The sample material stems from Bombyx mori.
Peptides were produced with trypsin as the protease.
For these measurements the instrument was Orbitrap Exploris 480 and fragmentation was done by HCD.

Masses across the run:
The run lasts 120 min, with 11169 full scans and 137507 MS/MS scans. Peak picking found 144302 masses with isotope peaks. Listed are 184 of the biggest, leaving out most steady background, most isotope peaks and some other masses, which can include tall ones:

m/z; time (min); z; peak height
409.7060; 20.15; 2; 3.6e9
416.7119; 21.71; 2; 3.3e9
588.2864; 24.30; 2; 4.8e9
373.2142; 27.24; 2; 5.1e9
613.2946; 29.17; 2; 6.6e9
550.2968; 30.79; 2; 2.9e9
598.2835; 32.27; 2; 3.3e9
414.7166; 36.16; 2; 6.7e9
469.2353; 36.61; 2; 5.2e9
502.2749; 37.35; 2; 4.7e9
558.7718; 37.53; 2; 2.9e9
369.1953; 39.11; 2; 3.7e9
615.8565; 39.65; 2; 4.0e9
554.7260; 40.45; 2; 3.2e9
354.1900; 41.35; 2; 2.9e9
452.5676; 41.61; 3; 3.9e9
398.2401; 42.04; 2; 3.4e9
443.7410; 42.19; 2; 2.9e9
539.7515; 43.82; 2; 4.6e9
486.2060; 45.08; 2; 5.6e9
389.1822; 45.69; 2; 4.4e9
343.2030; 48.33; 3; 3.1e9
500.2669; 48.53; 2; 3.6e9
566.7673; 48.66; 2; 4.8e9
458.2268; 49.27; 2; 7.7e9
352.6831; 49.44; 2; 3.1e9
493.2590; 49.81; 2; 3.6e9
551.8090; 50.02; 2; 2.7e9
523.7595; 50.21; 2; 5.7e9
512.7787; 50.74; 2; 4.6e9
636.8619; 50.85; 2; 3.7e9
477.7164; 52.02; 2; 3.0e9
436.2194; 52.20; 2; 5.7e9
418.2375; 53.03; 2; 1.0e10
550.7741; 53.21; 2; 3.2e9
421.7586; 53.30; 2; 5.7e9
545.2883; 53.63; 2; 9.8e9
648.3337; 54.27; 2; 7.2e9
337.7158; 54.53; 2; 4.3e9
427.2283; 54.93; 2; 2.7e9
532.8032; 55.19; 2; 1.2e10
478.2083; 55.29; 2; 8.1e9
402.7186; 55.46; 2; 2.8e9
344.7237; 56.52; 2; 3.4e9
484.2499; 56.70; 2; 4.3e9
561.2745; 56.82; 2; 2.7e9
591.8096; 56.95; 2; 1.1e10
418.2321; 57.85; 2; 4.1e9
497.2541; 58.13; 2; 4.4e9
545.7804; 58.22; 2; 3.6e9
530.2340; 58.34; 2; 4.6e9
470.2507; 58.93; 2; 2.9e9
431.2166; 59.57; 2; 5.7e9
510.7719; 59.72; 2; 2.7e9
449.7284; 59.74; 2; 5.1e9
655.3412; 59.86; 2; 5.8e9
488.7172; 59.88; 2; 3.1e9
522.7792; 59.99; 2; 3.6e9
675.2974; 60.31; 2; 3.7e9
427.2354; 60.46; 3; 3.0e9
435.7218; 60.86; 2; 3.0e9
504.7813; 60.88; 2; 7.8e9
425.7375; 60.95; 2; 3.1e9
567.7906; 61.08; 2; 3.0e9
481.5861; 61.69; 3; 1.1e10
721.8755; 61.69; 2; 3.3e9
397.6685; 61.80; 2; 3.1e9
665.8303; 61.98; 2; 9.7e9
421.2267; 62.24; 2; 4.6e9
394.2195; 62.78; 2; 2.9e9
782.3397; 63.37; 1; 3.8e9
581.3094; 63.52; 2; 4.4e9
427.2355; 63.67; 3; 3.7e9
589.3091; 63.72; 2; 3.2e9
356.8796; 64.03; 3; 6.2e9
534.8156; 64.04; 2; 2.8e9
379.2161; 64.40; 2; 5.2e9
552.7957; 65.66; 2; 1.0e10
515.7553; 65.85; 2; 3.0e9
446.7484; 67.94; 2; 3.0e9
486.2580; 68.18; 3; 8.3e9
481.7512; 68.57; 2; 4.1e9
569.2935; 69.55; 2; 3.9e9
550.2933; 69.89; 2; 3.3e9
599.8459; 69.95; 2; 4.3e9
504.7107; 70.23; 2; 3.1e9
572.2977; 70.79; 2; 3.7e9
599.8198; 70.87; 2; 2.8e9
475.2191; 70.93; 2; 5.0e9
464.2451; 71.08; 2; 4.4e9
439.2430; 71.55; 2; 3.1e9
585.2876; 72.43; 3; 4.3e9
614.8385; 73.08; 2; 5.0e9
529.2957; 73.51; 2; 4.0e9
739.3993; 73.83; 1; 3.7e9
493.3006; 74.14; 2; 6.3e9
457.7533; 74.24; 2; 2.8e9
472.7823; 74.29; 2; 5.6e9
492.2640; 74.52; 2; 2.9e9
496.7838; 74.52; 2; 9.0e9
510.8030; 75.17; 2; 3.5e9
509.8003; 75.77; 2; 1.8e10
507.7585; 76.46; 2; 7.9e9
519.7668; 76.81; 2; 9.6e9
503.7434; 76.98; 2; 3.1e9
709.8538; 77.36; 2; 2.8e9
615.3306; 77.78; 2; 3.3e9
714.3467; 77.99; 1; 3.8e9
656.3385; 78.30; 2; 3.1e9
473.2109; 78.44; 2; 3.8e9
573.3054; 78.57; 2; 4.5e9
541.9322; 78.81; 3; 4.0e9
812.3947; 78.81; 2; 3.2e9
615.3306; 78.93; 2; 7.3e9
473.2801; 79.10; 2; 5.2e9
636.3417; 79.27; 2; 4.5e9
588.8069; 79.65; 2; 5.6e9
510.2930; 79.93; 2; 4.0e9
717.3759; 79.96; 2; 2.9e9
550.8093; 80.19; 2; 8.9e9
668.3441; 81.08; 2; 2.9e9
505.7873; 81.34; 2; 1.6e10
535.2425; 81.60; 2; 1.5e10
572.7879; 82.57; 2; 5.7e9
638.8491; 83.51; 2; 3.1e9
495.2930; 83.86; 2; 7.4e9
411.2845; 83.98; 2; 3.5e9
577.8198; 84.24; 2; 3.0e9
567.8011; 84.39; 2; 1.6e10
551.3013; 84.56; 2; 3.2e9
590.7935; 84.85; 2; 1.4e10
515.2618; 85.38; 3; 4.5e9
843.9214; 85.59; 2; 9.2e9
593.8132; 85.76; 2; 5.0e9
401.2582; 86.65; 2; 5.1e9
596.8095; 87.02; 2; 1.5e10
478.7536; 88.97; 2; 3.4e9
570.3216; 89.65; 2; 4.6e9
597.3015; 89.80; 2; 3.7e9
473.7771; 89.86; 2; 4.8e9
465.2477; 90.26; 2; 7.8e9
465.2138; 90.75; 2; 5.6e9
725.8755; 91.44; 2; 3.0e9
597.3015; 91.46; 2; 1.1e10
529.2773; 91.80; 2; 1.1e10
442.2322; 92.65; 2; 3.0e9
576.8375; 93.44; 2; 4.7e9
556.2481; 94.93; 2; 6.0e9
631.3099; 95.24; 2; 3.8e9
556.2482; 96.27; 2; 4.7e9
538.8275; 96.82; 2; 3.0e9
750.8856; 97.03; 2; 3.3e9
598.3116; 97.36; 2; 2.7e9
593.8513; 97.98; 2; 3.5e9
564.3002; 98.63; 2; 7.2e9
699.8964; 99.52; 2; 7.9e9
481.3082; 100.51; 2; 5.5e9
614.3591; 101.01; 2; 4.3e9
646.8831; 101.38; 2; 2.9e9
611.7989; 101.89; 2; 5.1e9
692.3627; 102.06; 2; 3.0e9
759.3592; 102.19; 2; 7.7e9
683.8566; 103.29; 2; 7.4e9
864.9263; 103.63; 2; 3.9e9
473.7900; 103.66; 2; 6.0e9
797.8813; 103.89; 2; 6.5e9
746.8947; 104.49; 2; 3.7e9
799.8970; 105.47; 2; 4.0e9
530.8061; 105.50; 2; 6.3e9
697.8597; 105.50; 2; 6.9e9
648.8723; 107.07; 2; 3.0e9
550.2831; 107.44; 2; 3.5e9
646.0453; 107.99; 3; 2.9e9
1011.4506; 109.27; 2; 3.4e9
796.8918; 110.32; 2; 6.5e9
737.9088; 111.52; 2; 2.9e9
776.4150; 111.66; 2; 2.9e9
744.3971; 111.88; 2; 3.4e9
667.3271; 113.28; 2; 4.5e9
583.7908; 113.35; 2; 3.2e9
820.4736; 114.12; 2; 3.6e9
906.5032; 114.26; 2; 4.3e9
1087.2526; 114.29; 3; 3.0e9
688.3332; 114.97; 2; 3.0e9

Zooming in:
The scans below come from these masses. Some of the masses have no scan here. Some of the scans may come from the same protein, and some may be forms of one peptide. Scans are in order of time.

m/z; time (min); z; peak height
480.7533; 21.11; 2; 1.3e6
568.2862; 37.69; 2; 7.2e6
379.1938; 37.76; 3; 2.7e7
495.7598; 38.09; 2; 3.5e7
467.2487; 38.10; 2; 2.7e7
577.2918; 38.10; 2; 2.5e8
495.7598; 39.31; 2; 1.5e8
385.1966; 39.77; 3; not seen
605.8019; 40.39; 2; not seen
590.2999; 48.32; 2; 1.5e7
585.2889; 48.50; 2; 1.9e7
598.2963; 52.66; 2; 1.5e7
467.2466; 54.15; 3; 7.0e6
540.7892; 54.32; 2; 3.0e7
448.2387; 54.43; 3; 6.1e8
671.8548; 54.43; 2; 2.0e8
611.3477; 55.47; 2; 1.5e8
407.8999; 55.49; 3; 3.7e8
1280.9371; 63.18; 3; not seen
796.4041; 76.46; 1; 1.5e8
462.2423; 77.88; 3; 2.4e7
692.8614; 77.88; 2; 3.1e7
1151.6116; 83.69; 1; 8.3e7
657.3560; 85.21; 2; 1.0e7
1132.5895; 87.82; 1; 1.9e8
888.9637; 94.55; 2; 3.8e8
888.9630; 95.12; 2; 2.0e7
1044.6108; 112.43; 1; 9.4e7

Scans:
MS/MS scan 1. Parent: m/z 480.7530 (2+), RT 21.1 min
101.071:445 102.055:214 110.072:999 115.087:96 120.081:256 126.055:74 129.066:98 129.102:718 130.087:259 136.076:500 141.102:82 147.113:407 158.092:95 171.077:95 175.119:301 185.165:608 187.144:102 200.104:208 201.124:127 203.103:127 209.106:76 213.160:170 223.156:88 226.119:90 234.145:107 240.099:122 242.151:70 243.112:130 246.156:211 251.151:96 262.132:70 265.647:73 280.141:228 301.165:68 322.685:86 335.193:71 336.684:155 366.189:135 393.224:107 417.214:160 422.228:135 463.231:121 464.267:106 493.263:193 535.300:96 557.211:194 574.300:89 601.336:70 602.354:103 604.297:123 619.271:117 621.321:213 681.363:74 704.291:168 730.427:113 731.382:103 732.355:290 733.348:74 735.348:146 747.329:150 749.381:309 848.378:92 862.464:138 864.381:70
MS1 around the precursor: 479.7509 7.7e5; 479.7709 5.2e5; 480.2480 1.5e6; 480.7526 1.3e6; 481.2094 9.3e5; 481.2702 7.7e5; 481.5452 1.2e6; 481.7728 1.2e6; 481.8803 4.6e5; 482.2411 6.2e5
Fragment matches:
681.363 y7
280.141 b3 +AAH
393.224 b4 +L
464.267 b5 +A
535.300 b6 +A
336.684 b7(2+) +H
200.104 y2-18
262.132 b3-18
115.087 a2
101.071 imm. Q
110.072 imm. H
Sequence: AAHLAAHAQA
Match probability: 60%

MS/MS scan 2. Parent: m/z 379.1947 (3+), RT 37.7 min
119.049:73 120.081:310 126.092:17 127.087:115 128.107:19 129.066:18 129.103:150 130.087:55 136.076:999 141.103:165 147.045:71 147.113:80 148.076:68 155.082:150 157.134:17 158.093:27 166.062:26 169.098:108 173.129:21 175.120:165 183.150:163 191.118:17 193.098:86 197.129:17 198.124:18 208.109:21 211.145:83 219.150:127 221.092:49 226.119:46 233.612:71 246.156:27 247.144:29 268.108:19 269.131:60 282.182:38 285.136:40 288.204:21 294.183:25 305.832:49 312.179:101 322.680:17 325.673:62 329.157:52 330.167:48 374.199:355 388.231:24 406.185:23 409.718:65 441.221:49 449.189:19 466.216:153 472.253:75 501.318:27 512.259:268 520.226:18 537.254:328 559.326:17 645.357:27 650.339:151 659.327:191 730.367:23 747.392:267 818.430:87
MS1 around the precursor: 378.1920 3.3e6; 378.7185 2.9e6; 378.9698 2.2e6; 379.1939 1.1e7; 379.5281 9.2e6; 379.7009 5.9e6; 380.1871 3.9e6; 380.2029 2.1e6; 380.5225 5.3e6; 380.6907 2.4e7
Fragment matches:
175.120 y1 +R
329.157 y3 +D[-18.0106]G
466.216 y4 +H
233.612 y4(2+)
537.254 y5 +A
269.131 y5(2+)
650.339 y6 +L
325.673 y6(2+)
747.392 y7 +P
374.199 y7(2+)
818.430 y8 +A
409.718 y8(2+)
305.832 y9(3+) +P
221.092 b2 +YG
158.093 y1-17
449.189 y4-17
520.226 y5-17
730.367 y7-17
193.098 a2
127.087 int. GP-28
141.103 int. PA-28
155.082 int. GP
169.098 int. PA
183.150 int. PL-28
211.145 int. PL
226.119 int. GPA
282.182 int. APL
136.076 imm. Y
Sequence: YGPAPLAHD[-18.0106]GR
Match probability: 85%

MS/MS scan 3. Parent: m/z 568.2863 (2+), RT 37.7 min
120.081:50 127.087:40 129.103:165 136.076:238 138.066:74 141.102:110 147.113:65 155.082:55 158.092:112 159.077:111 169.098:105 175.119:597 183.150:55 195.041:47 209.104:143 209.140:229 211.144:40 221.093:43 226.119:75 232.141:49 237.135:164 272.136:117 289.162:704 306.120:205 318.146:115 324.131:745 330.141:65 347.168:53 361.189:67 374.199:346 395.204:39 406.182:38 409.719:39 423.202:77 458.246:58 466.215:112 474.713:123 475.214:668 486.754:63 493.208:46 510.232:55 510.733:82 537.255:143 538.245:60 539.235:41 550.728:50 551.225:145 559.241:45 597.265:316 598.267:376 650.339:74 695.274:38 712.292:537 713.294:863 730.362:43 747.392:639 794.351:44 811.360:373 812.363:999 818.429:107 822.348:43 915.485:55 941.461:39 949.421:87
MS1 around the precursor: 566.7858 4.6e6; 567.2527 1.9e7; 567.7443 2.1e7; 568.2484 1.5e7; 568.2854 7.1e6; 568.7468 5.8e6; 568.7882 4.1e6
Fragment matches:
175.119 y1 +R
232.141 y2 +G
466.215 y4 +HD[-18.0106]
537.255 y5 +A
650.339 y6 +L
747.392 y7 +P
374.199 y7(2+)
818.429 y8 +A
409.719 y8(2+)
915.485 y9 +P
458.246 y9(2+)
486.754 y10(2+) +G
221.093 b2 +YG
318.146 b3 +P
158.092 y1-17
730.362 y7-17
395.204 b8-18(2+)
226.119 int. GPA
306.120 int. AHD[-18.0106]
136.076 imm. Y
Sequence: YGPAPLAHD[-18.0106]GR
Match probability: 30%

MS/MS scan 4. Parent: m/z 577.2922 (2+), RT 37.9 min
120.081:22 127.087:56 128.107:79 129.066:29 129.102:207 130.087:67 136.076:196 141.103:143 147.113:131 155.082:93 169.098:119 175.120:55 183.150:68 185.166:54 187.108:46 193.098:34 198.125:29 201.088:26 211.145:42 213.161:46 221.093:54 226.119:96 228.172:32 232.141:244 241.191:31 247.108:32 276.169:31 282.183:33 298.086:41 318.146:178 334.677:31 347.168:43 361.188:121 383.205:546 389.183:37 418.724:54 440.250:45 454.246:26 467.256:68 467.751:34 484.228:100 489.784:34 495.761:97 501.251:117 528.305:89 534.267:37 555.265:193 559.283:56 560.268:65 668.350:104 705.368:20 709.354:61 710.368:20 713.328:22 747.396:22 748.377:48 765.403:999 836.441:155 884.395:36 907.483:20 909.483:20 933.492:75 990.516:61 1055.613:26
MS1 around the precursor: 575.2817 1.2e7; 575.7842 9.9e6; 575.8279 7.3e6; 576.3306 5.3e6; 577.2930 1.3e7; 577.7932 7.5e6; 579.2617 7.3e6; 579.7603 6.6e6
Against scan 2, the neutral mass is about 18.01 Da heavier. The peaks in common include scan 2's b2 and y1. Moved by the same mass, divided by the ion's charge: scan 2's y3 to 347.168, y4 to 484.228, y5 to 555.265, y6 to 668.350, y6(2+) to 334.677.
Fragment matches:
175.120 y1 +R
232.141 y2 +G
347.168 y3 +D
484.228 y4 +H
555.265 y5 +A
668.350 y6 +L
334.677 y6(2+)
765.403 y7 +P
383.205 y7(2+)
836.441 y8 +A
418.724 y8(2+)
933.492 y9 +P
990.516 y10 +G
495.761 y10(2+)
221.093 b2 +YG
318.146 b3 +P
389.183 b4 +A
747.396 y7-18
748.377 y7-17
193.098 a2
361.188 a4
127.087 int. GP-28
141.103 int. PA-28
155.082 int. GP
169.098 int. PA
183.150 int. PL-28
211.145 int. PL
226.119 int. GPA
282.183 int. APL
534.267 int. PLAHD
136.076 imm. Y
Sequence: YGPAPLAHDGR
Match probability: 99%

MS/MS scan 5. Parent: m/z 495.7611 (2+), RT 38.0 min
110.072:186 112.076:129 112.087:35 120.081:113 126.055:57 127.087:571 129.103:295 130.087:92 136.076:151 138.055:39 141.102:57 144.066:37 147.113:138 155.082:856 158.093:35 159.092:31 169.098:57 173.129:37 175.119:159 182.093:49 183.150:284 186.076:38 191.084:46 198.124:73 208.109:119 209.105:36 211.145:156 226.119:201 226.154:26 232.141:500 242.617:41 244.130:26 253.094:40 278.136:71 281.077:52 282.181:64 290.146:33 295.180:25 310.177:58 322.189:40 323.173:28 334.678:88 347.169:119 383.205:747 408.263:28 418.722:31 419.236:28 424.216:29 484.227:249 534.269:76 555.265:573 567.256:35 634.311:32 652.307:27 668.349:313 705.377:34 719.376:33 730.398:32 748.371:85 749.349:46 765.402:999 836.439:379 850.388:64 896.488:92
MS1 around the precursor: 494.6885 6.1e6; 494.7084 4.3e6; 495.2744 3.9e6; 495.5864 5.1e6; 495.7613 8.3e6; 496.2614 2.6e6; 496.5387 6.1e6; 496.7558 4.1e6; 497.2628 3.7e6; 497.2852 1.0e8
Compared with scan 4, this peptide measures about 163.06 Da lighter. The two peak together, so the shorter may have broken off the longer in the ion source. The peaks in common include scan 4's y4, y5, y6, y6(2+), y7, y7(2+), y8 and y8(2+). Shifted by that mass: that scan's b3 to 155.082 (b2 here), b4 to 226.119 (b3 here).
Fragment matches:
175.119 y1 +R
232.141 y2 +G
347.169 y3 +D
484.227 y4 +H
555.265 y5 +A
278.136 y5(2+)
668.349 y6 +L
334.678 y6(2+)
765.402 y7 +P
383.205 y7(2+)
836.439 y8 +A
418.722 y8(2+)
155.082 b2 +GP
226.119 b3 +A
323.173 b4 +P
158.093 y1-17
748.371 y7-17
208.109 b3-18
127.087 a2
198.124 a3
295.180 a4
141.102 int. PA-28
169.098 int. PA
183.150 int. PL-28
209.105 int. AH
211.145 int. PL
253.094 int. HD
282.181 int. APL
322.189 int. LAH
534.269 int. PLAHD
110.072 imm. H
112.087 imm. R-17
Sequence: GPAPLAHDGR
Match probability: 99%

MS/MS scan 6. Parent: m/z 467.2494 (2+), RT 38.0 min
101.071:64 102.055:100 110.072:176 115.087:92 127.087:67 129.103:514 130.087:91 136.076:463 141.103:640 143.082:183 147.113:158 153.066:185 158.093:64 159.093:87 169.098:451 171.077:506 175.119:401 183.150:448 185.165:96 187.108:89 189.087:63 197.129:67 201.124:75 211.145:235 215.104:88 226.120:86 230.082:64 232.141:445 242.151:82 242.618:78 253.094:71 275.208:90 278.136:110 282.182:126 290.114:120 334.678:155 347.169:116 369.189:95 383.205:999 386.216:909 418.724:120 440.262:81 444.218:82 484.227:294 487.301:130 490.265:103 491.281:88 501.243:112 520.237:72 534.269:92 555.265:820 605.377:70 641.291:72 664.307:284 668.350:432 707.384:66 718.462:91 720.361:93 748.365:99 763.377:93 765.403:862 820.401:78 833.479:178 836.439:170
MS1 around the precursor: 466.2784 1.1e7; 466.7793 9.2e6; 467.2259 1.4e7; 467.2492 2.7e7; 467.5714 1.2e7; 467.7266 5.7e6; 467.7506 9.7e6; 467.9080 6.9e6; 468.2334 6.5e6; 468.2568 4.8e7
Compared with scan 5, the neutral mass is about 57.02 Da lighter. The two peak together, so the shorter may have broken off the longer in the ion source. Shared peaks include scan 5's y5, y5(2+), y6, y6(2+), y7, y7(2+), y8 and y8(2+). Moved by the same mass: scan 5's b3 to 169.098 (b2 here).
Fragment matches:
175.119 y1 +R
232.141 y2 +G
347.169 y3 +D
484.227 y4 +H
242.618 y4(2+)
555.265 y5 +A
278.136 y5(2+)
668.350 y6 +L
334.678 y6(2+)
765.403 y7 +P
383.205 y7(2+)
836.439 y8 +A
418.724 y8(2+)
169.098 b2 +PA
158.093 y1-17
141.103 a2
183.150 int. PL-28
211.145 int. PL
253.094 int. HD
282.182 int. APL
534.269 int. PLAHD
110.072 imm. H
Sequence: PAPLAHDGR
Match probability: 99%

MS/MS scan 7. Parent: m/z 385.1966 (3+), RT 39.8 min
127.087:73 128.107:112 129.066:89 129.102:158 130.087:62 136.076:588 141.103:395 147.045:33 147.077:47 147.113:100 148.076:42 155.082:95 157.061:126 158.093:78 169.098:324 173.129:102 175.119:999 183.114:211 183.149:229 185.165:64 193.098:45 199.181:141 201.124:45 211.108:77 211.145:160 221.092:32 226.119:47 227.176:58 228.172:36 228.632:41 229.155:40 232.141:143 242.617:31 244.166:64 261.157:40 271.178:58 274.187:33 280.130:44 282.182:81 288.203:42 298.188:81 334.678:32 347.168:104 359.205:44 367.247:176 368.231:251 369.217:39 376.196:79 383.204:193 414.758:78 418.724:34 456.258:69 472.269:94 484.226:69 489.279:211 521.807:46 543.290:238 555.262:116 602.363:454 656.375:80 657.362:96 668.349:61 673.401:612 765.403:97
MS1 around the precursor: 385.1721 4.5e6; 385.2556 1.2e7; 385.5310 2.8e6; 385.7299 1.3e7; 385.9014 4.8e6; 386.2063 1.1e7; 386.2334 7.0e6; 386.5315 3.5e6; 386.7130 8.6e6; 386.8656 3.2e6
The same neutral mass as scan 4, at another charge, but 2 min later. Shared peaks include that scan's y3, y4, y5, y6, y6(2+), y7, y7(2+) and y8(2+).
Fragment matches:
175.119 y1 +R
232.141 y2 +G
347.168 y3 +D
484.226 y4 +H
242.617 y4(2+)
555.262 y5 +A
668.349 y6 +L
334.678 y6(2+)
765.403 y7 +P
383.204 y7(2+)
418.724 y8(2+) +A
221.092 b2 +YG
158.093 y1-17
193.098 a2
226.119 int. GPA
282.182 int. APL
136.076 imm. Y
Sequence: YGPAPLAHDGR
Match probability: 99%

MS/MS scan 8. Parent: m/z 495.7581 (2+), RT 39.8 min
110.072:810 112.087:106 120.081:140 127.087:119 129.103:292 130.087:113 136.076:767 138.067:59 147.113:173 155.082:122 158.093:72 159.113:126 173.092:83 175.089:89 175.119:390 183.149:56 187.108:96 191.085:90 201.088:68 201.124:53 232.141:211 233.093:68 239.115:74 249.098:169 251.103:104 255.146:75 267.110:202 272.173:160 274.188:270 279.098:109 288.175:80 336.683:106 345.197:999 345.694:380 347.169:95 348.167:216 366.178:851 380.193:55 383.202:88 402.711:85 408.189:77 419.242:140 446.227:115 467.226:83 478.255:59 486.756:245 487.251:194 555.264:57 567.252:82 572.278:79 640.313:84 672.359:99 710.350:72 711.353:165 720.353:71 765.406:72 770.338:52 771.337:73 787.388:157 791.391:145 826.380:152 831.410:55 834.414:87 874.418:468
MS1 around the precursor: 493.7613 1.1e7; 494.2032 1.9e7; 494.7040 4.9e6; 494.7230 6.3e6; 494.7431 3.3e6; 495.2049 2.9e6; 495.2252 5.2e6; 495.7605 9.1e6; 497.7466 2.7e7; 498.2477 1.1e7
The same precursor as scan 5, but 2 min later. Shared peaks include scan 5's b2, y1, y2, y3, y5, y7 and y7(2+).
Fragment matches:
175.119 y1 +R
232.141 y2 +G
347.169 y3 +D
555.264 y5 +AH
765.406 y7 +PL
383.202 y7(2+)
155.082 b2 +GP
380.193 b8(2+)
158.093 y1-17
127.087 a2
486.756 parent-18(2+)
487.251 parent-17(2+)
419.242 int. PLAH
110.072 imm. H
112.087 imm. R-17
Sequence: GPAPLAHDGR
Match probability: 65%

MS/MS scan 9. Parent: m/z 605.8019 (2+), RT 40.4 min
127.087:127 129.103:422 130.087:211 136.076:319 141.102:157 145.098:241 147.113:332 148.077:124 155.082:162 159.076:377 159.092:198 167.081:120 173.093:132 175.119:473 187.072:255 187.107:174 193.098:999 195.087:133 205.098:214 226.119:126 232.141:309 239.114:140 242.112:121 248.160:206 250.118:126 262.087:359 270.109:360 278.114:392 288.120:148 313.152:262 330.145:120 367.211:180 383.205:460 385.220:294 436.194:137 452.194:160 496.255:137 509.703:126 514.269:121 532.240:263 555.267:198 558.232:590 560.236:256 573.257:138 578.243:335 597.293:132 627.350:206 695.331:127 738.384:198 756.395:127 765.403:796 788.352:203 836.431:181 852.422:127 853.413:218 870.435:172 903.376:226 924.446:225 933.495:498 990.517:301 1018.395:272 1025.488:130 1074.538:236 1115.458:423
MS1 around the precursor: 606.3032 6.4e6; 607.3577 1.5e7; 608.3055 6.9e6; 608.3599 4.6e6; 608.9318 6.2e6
Compared with scan 4, this peptide measures about 57.02 Da heavier. Recurring here: scan 4's y1, y2, y5, y7, y7(2+), y9 and y10. Moved by the same mass: that scan's b2 to 278.114.
Fragment matches:
175.119 y1 +R
232.141 y2 +G
555.267 y5 +AHD
765.403 y7 +PL
383.205 y7(2+)
933.495 y9 +PA
990.517 y10 +G
278.114 b2 +[+57.0215]-YG
330.145 y3-17
193.098 a1
250.118 a2
597.293 parent-17(2+)
226.119 int. GPA
136.076 imm. Y
Sequence: [+57.0215]-YGPAPLAHDGR
Match probability: 85%

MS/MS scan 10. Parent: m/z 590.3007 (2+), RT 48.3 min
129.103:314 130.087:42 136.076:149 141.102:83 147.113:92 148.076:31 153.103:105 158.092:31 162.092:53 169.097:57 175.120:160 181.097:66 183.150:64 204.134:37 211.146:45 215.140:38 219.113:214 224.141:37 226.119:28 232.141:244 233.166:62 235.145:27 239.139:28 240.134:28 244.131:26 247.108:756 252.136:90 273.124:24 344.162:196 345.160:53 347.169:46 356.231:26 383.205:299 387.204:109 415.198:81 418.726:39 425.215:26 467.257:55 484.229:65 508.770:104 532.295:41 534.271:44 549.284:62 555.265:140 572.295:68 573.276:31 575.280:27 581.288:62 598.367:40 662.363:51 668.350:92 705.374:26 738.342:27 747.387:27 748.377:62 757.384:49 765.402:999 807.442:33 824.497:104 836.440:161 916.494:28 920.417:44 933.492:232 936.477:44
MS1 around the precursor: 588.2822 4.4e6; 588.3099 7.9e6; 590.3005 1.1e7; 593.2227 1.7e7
Relative to scan 4, this peptide measures about 26.02 Da heavier. Recurring here: that scan's y4, y5, y6, y7, y7(2+), y8, y8(2+) and y9. Shifted by that mass: scan 4's b2 to 247.108, b3 to 344.162, b4 to 415.198.
Fragment matches:
175.120 y1 +R
232.141 y2 +G
347.169 y3 +D
484.229 y4 +H
555.265 y5 +A
668.350 y6 +L
765.402 y7 +P
383.205 y7(2+)
836.440 y8 +A
418.726 y8(2+)
933.492 y9 +P
247.108 b2 +[+26.0157]-YG
344.162 b3 +P
415.198 b4 +A
158.092 y1-17
747.387 y7-18
748.377 y7-17
162.092 a1
219.113 a2
387.204 a4
141.102 int. PA-28
169.097 int. PA
183.150 int. PL-28
211.146 int. PL
226.119 int. GPA
534.271 int. PLAHD
136.076 imm. Y
Sequence: [+26.0157]-YGPAPLAHDGR
Match probability: 70%

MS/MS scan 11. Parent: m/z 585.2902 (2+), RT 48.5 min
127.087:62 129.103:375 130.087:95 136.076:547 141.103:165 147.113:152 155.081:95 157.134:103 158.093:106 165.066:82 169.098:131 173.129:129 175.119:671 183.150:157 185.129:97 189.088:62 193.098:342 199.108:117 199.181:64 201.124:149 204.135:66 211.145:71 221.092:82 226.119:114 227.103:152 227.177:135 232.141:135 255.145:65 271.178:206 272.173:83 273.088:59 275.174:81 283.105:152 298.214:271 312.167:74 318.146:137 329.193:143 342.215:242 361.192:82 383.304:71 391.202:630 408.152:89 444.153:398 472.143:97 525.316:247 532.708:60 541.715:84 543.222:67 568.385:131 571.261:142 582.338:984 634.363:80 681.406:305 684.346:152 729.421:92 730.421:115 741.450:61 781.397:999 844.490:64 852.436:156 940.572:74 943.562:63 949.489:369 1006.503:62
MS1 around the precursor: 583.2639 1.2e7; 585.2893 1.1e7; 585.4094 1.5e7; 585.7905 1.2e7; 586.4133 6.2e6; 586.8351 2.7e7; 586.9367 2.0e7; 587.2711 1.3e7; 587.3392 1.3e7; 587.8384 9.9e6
Against scan 4, the neutral mass is about 16.00 Da heavier. The peaks in common include scan 4's b2, b3, y1 and y2. Moved by the same mass, divided by the ion's charge: that scan's y5 to 571.261, y6 to 684.346, y7 to 781.397, y7(2+) to 391.202, y8 to 852.436.
Fragment matches:
175.119 y1 +R
232.141 y2 +G
571.261 y5 +AH[+15.9949]D
684.346 y6 +L
781.397 y7 +P
391.202 y7(2+)
852.436 y8 +A
949.489 y9 +P
1006.503 y10 +G
221.092 b2 +YG
318.146 b3 +P
158.093 y1-17
193.098 a2
226.119 int. GPA
136.076 imm. Y
Sequence: YGPAPLAH[+15.9949]DGR
Match probability: 70%

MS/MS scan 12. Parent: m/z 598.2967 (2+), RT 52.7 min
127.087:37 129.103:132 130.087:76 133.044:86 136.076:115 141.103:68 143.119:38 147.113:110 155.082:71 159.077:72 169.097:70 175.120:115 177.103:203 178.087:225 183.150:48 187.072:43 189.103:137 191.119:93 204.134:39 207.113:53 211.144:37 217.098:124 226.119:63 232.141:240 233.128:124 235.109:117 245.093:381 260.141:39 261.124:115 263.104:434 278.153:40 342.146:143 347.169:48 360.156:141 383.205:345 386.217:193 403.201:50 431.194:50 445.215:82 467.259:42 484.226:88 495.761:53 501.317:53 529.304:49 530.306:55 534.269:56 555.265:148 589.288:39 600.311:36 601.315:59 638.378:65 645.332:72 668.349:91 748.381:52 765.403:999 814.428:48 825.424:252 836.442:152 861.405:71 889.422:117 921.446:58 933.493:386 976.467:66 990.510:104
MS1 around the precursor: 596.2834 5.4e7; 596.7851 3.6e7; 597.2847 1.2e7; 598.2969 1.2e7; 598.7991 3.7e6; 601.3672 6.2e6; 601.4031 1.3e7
Compared with scan 9, the neutral mass is about 15.01 Da lighter. The peaks in common include that scan's y1, y2, y5, y7, y7(2+), y9 and y10. Shifted by that mass: scan 9's b2 to 263.104.
Fragment matches:
175.120 y1 +R
232.141 y2 +G
347.169 y3 +D
484.226 y4 +H
555.265 y5 +A
668.349 y6 +L
765.403 y7 +P
383.205 y7(2+)
836.442 y8 +A
933.493 y9 +P
990.510 y10 +G
495.761 y10(2+)
263.104 b2 +[+42.0106]-YG
360.156 b3 +P
431.194 b4 +A
748.381 y7-17
245.093 b2-18
342.146 b3-18
178.087 a1
235.109 a2
403.201 a4
589.288 parent-18(2+)
127.087 int. GP-28
141.103 int. PA-28
155.082 int. GP
169.097 int. PA
183.150 int. PL-28
211.144 int. PL
226.119 int. GPA
534.269 int. PLAHD
136.076 imm. Y
Sequence: [+42.0106]-YGPAPLAHDGR
Match probability: 85%

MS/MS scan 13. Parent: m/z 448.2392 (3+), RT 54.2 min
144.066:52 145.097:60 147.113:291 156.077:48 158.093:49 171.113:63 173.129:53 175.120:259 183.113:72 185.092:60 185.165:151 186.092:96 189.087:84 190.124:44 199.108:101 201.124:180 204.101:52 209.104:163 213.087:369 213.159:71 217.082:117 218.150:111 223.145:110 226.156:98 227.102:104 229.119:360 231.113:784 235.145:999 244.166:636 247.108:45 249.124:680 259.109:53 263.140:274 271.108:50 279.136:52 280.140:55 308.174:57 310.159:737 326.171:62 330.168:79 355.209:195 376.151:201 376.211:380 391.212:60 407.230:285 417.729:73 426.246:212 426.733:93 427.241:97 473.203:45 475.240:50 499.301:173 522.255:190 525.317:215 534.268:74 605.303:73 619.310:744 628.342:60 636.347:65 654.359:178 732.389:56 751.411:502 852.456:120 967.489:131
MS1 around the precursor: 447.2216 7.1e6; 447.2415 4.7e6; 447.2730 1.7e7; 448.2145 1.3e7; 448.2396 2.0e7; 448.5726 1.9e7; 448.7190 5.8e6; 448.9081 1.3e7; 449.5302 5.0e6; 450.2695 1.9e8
Fragment matches:
147.113 y1 +K
218.150 y2 +A
355.209 y3 +H
426.246 y4 +A
525.317 y5 +V
654.359 y6 +E
751.411 y7 +P
376.211 y7(2+)
852.456 y8 +T
426.733 y8(2+)
967.489 y9 +D
263.140 b2 +YV
201.124 y2-17
636.347 y6-18
417.729 y8-18(2+)
475.240 y9-18(2+)
235.145 a2
280.140 int. AHA
308.174 int. VAH
326.171 int. PEV
330.168 int. LDT
534.268 int. PEVAH
605.303 int. PEVAHA
Sequence: YVLDTPEVAHAK
Match probability: 99%

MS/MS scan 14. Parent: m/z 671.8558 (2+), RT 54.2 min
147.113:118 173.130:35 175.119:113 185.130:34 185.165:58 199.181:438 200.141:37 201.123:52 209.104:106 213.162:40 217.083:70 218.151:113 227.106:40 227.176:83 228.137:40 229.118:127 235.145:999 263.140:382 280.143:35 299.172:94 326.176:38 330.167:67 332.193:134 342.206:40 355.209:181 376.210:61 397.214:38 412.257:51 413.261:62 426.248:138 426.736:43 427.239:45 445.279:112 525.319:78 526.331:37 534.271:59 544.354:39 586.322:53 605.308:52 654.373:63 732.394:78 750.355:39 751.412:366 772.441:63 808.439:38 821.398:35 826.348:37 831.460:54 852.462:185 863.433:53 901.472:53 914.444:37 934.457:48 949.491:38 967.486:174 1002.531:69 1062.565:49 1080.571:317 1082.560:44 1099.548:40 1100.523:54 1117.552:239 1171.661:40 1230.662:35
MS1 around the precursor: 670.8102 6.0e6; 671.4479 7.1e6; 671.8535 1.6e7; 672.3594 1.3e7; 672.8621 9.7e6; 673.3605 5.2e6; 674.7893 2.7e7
The same neutral mass as scan 13, at another charge and at about the same time. Shared peaks include that scan's y3, y4, y5, y7, y7(2+), y8, y8(2+) and y9.
Fragment matches:
147.113 y1 +K
218.151 y2 +A
355.209 y3 +H
426.248 y4 +A
525.319 y5 +V
751.412 y7 +PE
376.210 y7(2+)
852.462 y8 +T
426.736 y8(2+)
967.486 y9 +D
1080.571 y10 +L
263.140 b2 +YV
200.141 y2-18
201.123 y2-17
1062.565 y10-18
235.145 a2
185.165 int. VL-28
209.104 int. AH
213.162 int. VL
217.083 int. DT
227.106 int. PE
229.118 int. LD
280.143 int. AHA
330.167 int. LDT
534.271 int. PEVAH
605.308 int. PEVAHA
427.239 y8(2+) M+1
Sequence: YVLDTPEVAHAK
Match probability: 99%

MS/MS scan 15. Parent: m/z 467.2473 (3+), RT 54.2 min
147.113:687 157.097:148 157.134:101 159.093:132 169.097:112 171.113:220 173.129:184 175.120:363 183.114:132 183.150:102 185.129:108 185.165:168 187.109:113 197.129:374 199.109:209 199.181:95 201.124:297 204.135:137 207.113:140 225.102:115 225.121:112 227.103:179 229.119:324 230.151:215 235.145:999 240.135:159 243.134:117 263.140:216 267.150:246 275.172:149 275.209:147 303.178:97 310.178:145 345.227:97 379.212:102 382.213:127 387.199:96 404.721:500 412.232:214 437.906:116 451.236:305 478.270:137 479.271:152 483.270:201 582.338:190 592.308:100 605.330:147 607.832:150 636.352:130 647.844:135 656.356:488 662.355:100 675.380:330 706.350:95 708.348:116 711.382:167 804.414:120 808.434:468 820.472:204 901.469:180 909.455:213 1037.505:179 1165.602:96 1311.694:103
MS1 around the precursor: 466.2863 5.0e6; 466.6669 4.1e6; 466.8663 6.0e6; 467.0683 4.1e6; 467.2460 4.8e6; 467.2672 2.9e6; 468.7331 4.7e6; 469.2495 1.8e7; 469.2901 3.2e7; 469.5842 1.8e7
Relative to scan 14, this peptide measures about 57.02 Da heavier. Shared peaks include scan 14's b2. Moved by the same mass: scan 14's y1 to 204.135, y2 to 275.172, y3 to 412.232, y4 to 483.270, y5 to 582.338.
Fragment matches:
204.135 y1 +K[+57.0215]
275.172 y2 +A
412.232 y3 +H
483.270 y4 +A
582.338 y5 +V
711.382 y6 +E
808.434 y7 +P
404.721 y7(2+)
263.140 b2 +YV
187.109 y1-17
235.145 a2
379.212 int. VAHA
Sequence: YVLDTPEVAHAK[+57.0215]
Match probability: 70%

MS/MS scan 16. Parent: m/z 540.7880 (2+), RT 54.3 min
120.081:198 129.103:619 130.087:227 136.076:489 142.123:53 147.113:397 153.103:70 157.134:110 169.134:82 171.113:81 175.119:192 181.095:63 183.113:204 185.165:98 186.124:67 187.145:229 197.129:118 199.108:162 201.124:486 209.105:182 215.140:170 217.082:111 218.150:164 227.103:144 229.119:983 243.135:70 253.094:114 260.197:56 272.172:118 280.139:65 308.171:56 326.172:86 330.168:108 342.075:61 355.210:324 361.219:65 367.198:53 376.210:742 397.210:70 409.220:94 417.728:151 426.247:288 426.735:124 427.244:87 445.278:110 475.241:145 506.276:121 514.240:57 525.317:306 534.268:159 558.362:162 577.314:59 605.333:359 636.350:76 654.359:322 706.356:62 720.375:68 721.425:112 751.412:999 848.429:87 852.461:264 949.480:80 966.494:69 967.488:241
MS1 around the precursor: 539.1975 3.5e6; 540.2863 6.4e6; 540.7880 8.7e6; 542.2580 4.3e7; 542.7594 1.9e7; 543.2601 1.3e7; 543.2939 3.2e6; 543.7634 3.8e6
Against scan 13, the neutral mass is about 262.13 Da lighter. Recurring here: scan 13's y4, y5, y6, y7, y7(2+), y8, y8(2+) and y9.
Fragment matches:
147.113 y1 +K
218.150 y2 +A
355.210 y3 +H
426.247 y4 +A
525.317 y5 +V
654.359 y6 +E
751.412 y7 +P
376.210 y7(2+)
852.461 y8 +T
426.735 y8(2+)
967.488 y9 +D
229.119 b2 +LD
330.168 b3 +T
129.103 y1-18
130.087 y1-17
409.220 y4-17
636.350 y6-18
417.728 y8-18(2+)
949.480 y9-18
475.241 y9-18(2+)
201.124 a2
171.113 int. VA
199.108 int. TP
209.105 int. AH
217.082 int. DT
227.103 int. PE
280.139 int. AHA
308.171 int. VAH
326.172 int. PEV
397.210 int. PEVA
534.268 int. PEVAH
Sequence: LDTPEVAHAK
Match probability: 99%

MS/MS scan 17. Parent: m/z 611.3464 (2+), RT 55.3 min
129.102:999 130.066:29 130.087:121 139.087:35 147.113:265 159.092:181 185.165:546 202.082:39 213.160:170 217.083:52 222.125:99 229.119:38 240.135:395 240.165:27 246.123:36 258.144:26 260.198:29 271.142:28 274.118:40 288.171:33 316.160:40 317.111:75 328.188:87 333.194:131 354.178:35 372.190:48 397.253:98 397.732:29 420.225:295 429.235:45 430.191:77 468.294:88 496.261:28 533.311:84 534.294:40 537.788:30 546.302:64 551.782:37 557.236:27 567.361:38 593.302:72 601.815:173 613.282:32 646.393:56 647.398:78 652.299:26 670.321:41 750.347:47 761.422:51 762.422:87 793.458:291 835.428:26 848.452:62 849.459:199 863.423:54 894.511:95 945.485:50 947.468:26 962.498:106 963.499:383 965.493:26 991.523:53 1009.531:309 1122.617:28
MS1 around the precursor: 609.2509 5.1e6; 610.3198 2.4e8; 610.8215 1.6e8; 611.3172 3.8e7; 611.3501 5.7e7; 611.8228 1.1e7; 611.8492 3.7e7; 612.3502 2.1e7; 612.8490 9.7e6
Fragment matches:
147.113 y1 +K
260.198 y2 +L
397.253 y3 +H
468.294 y4 +A
567.361 y5 +V
793.458 y7 +PE
894.511 y8 +T
1009.531 y9 +D
1122.617 y10 +I
213.160 b2 +VI
328.188 b3 +D
429.235 b4 +T
962.498 b9
129.102 y1-18
130.087 y1-17
991.523 y9-18
496.261 y9-18(2+)
185.165 a2
Sequence: VIDTPEVAHLK
Match probability: 99%
Probably co-isolated: EKNSDLISWK/2 at m/z 610.32, with b2 258.144, y2 333.194, b3 372.190, y3 420.225, y4 533.311, y5 646.393, y6 761.422, y7 848.452

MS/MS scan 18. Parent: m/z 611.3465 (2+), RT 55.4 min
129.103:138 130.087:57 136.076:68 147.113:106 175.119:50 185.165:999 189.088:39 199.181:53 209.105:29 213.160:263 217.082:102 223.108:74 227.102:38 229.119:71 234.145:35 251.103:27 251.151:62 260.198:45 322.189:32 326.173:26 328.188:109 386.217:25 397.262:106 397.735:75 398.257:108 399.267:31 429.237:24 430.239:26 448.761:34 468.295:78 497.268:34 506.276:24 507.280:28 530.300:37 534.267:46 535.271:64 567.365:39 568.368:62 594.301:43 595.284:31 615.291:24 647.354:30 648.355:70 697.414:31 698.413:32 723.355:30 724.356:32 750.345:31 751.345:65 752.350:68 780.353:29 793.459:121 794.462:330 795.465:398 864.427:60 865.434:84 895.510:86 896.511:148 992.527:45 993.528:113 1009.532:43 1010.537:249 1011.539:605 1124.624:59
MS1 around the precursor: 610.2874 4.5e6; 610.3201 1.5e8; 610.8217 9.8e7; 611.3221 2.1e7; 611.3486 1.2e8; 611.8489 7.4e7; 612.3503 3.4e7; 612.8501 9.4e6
Same precursor as scan 17 and at about the same time. Recurring here: that scan's b4, y1, y2, y3, y4, y5, y7 and y9.
Fragment matches:
147.113 y1 +K
260.198 y2 +L
397.262 y3 +H
468.295 y4 +A
567.365 y5 +V
793.459 y7 +PE
1009.532 y9 +DT
213.160 b2 +VI
328.188 b3 +D
429.237 b4 +T
129.103 y1-18
130.087 y1-17
185.165 a2
322.189 int. AHL
326.173 int. PEV
534.267 int. PEVAH
647.354 int. PEVAHL
Sequence: VIDTPEVAHLK
Match probability: 99%

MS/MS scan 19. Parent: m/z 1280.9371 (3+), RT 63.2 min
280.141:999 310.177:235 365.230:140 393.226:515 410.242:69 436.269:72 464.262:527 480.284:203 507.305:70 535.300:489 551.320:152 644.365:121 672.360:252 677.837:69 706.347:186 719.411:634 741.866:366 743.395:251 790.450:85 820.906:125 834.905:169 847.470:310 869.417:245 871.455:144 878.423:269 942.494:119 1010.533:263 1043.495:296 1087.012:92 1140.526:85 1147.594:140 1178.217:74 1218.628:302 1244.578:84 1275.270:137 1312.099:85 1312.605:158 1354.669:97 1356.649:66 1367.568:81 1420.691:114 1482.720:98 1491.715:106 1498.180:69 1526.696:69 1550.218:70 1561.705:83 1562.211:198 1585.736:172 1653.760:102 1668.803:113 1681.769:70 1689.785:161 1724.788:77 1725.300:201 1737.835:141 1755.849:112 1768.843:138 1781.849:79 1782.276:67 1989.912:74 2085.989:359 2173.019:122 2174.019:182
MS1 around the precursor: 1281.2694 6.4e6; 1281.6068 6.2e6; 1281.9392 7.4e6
Fragment matches:
310.177 y2 +YK
480.284 y4 +GL
551.320 y5 +A
719.411 y7 +PA
790.450 y8 +A
847.470 y9 +G
1010.533 y10 +Y
1147.594 y11 +H
1218.628 y12 +A
1420.691 y14 +SD
1491.715 y15 +A
1768.843 y18 +GGY
2085.989 y21 +PGY
1043.495 y21(2+)
2173.019 y22 +S
1087.012 y22(2+)
1312.605 y26(2+)
1653.760 y33(2+)
1724.788 y35(2+) +AA
280.141 b3 +AAH
393.226 b4 +L
464.262 b5 +A
535.300 b6 +A
672.360 b7 +H
743.395 b8 +A
871.455 b9 +Q
942.494 b10 +A
1354.669 b14
677.837 b14(2+)
706.347 b15(2+) +G
1482.720 b16 +A
741.866 b16(2+)
1668.803 b17 +W
834.905 b17(2+)
1755.849 b18 +S
878.423 b18(2+)
1312.099 b27(2+)
1561.705 b32(2+)
1737.835 b18-18
869.417 b18-18(2+)
365.230 a4
436.269 a5
507.305 a6
644.365 a7
1275.270 parent-17(3+)
410.242 int. PAAGL
1562.211 b32(2+) M+1
1725.300 y35(2+) M+1
2174.019 y22 M+1
Sequence: AAHLAAHAQASTSHGAWSPGYGGYASDAHYGAPAAGLYK
Match probability: 99%

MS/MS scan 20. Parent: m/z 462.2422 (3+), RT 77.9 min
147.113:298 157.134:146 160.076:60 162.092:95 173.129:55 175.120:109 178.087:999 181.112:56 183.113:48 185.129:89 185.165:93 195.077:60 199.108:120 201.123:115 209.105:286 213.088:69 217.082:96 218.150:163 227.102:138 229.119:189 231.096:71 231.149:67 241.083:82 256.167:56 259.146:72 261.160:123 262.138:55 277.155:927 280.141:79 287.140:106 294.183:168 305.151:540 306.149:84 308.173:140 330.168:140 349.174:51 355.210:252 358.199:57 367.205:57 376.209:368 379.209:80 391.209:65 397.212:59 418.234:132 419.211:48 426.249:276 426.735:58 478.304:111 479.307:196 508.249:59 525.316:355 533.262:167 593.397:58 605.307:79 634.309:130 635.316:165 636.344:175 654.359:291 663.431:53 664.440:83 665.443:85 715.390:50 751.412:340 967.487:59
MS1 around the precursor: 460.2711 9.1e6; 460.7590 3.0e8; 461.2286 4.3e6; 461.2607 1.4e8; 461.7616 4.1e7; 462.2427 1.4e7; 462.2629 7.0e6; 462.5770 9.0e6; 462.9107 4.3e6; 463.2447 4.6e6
Relative to scan 14, the neutral mass is about 42.01 Da heavier. Recurring here: that scan's y2, y3, y4, y5, y7, y7(2+), y8(2+) and y9. Moved by the same mass: that scan's b2 to 305.151.
Fragment matches:
147.113 y1 +K
218.150 y2 +A
355.210 y3 +H
426.249 y4 +A
525.316 y5 +V
654.359 y6 +E
751.412 y7 +P
376.209 y7(2+)
426.735 y8(2+) +T
967.487 y9 +D
305.151 b2 +[+42.0106]-YV
418.234 b3 +L
533.262 b4 +D
634.309 b5 +T
201.123 y2-17
636.344 y6-18
367.205 y7-18(2+)
287.140 b2-18
178.087 a1
277.155 a2
199.108 int. TP
209.105 int. AH
217.082 int. DT
227.102 int. PE
229.119 int. LD
280.141 int. AHA
308.173 int. VAH
330.168 int. LDT
379.209 int. VAHA
397.212 int. PEVA
605.307 int. PEVAHA
Sequence: [+42.0106]-YVLDTPEVAHAK
Match probability: 90%

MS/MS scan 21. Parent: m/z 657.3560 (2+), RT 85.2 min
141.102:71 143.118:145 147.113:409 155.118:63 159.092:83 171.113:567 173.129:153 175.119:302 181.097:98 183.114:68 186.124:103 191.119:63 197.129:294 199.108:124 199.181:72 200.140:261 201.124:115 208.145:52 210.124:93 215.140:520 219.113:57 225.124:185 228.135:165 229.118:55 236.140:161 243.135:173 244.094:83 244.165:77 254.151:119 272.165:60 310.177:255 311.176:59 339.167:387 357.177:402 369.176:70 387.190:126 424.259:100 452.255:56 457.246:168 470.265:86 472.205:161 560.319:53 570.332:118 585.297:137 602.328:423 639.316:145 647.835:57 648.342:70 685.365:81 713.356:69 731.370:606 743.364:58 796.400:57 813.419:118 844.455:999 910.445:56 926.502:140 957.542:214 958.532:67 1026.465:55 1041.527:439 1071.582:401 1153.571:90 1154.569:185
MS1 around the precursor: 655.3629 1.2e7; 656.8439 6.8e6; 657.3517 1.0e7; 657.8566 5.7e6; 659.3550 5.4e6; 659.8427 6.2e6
Fragment matches:
175.119 y1 +R
602.328 y5
731.370 y6 +E
844.455 y7 +L
957.542 y8 +I
1071.582 y9 +N
243.135 b2 +EI
357.177 b3 +N
470.265 b4 +I
585.297 y5-17
713.356 y6-18
225.124 b2-18
339.167 b3-18
452.255 b4-18
215.140 a2
200.140 int. IN-28
228.135 int. IN
Sequence: EINILEGQLER
Match probability: 99%

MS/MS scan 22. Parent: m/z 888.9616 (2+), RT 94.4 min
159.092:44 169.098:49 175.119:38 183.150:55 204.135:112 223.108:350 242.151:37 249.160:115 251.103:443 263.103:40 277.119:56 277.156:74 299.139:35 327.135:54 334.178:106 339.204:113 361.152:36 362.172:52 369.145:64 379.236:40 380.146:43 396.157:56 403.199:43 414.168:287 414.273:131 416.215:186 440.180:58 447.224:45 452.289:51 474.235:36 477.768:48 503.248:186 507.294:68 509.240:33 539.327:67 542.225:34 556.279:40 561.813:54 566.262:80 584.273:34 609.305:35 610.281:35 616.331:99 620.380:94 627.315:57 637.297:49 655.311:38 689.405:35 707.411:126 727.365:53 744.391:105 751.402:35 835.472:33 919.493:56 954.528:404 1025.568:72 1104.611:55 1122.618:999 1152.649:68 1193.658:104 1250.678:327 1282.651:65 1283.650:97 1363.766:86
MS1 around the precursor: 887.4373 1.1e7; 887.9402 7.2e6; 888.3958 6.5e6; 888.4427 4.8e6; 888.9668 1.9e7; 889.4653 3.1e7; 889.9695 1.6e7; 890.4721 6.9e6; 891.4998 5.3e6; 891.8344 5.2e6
Fragment matches:
204.135 y2 +GK
416.215 y4 +PD
503.248 y5 +S
616.331 y6 +L
744.391 y7 +Q
954.528 y9 +PI
477.768 y9(2+)
1025.568 y10 +A
1122.618 y11 +P
561.813 y11(2+)
1193.658 y12 +A
1250.678 y13 +G
1363.766 y14 +L
251.103 b2 +SY
414.168 b3 +Y
584.273 b5 +LG
655.311 b6 +A
727.365 y7-17
1104.611 y11-18
396.157 b3-18
509.240 b4-18
566.262 b5-18
637.297 b6-18
223.108 a2
556.279 a5
627.315 a6
169.098 int. AP
242.151 int. IQ
249.160 int. YL-28
277.156 int. YL
299.139 int. YY-28
327.135 int. YY
334.178 int. YLG
339.204 int. PIQ
379.236 int. PAPI
452.289 int. PIQL
507.294 int. PAPIQ
620.380 int. PAPIQL
Sequence: SYYLGAPAPIQLSPDGK
Match probability: 99%

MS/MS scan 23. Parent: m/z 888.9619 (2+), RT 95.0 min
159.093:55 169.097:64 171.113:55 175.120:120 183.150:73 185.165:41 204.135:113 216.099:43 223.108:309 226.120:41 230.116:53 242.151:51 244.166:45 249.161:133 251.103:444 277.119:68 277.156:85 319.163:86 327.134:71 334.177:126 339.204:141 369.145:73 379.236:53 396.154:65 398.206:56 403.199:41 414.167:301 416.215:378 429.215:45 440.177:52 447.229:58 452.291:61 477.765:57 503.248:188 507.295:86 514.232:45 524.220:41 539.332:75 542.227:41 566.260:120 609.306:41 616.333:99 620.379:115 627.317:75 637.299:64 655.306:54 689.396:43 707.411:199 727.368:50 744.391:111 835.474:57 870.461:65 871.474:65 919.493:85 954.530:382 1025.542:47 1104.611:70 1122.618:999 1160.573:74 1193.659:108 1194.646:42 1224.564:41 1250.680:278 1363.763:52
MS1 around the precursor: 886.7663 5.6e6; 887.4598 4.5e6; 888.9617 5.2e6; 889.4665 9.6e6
Same precursor as scan 22. Recurring here: that scan's y6, y7, y9, y9(2+), y11, y12, y13 and y14.
Fragment matches:
204.135 y2 +GK
319.163 y3 +D
416.215 y4 +P
503.248 y5 +S
616.333 y6 +L
744.391 y7 +Q
954.530 y9 +PI
477.765 y9(2+)
1122.618 y11 +PA
1193.659 y12 +A
1250.680 y13 +G
1363.763 y14 +L
251.103 b2 +SY
414.167 b3 +Y
655.306 b6 +LGA
398.206 y4-18
727.368 y7-17
1104.611 y11-18
396.154 b3-18
566.260 b5-18
637.299 b6-18
223.108 a2
627.317 a6
169.097 int. AP
171.113 int. LG
226.120 int. GAP
242.151 int. IQ
249.161 int. YL-28
277.156 int. YL
327.134 int. YY
334.177 int. YLG
339.204 int. PIQ
379.236 int. PAPI
452.291 int. PIQL
507.295 int. PAPIQ
620.379 int. PAPIQL
Sequence: SYYLGAPAPIQLSPDGK
Match probability: 99%

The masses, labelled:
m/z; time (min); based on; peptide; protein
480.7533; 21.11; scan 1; AAHLAAHAQA (uncertain); BmorCPH30, if the peptide is right
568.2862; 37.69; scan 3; YGPAPLAHD[-18.0106]GR (only a guess); BmorCPH30, if the peptide is right
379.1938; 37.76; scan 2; YGPAPLAHD[-18.0106]GR; BmorCPH30
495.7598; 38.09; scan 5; GPAPLAHDGR; BmorCPH30
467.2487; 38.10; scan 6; PAPLAHDGR; BmorCPH30
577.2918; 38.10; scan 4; YGPAPLAHDGR; BmorCPH30
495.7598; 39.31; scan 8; GPAPLAHDGR (uncertain); BmorCPH30, if the peptide is right
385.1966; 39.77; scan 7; YGPAPLAHDGR; BmorCPH30
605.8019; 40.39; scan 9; [+57.0215]-YGPAPLAHDGR; BmorCPH30
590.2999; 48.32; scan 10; [+26.0157]-YGPAPLAHDGR (uncertain); BmorCPH30, if the peptide is right
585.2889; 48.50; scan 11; YGPAPLAH[+15.9949]DGR (uncertain); BmorCPH30, if the peptide is right
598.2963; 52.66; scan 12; [+42.0106]-YGPAPLAHDGR; BmorCPH30
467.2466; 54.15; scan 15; YVLDTPEVAHAK[+57.0215] (uncertain); BmorCPH30, if the peptide is right
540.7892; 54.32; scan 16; LDTPEVAHAK; BmorCPH30
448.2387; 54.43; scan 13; YVLDTPEVAHAK; BmorCPH30
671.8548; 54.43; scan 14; YVLDTPEVAHAK; BmorCPH30
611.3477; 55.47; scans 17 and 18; VIDTPEVAHLK; BmorCPH30
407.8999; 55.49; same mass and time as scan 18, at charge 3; VIDTPEVAHLK; BmorCPH30
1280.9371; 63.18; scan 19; AAHLAAHAQASTSHGAWSPGYGGYASDAHYGAPAAGLYK; BmorCPH30
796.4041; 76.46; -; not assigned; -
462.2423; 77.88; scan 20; [+42.0106]-YVLDTPEVAHAK; BmorCPH30
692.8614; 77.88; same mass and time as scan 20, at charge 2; [+42.0106]-YVLDTPEVAHAK; BmorCPH30
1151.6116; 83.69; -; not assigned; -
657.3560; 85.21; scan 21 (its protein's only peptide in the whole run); EINILEGQLER; Coiled-coil domain-containing protein 22 homolog (A0A8R2C6R3) (rests on one peptide)
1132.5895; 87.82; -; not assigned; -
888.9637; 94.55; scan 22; SYYLGAPAPIQLSPDGK; BmorCPH30
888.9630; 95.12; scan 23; SYYLGAPAPIQLSPDGK; BmorCPH30
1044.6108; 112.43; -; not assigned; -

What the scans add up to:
- Scans 2, 4, 5, 6, 7, 9, 12, 13, 14, 16, 17, 18, 19, 20, 22 and 23: 8 peptides of Putative cuticle protein (BmorCPH30, C0H6I7). These scans cover residues 17-106 of its 210 residues. Scans 1, 3, 8, 10, 11 and 15 may belong here too.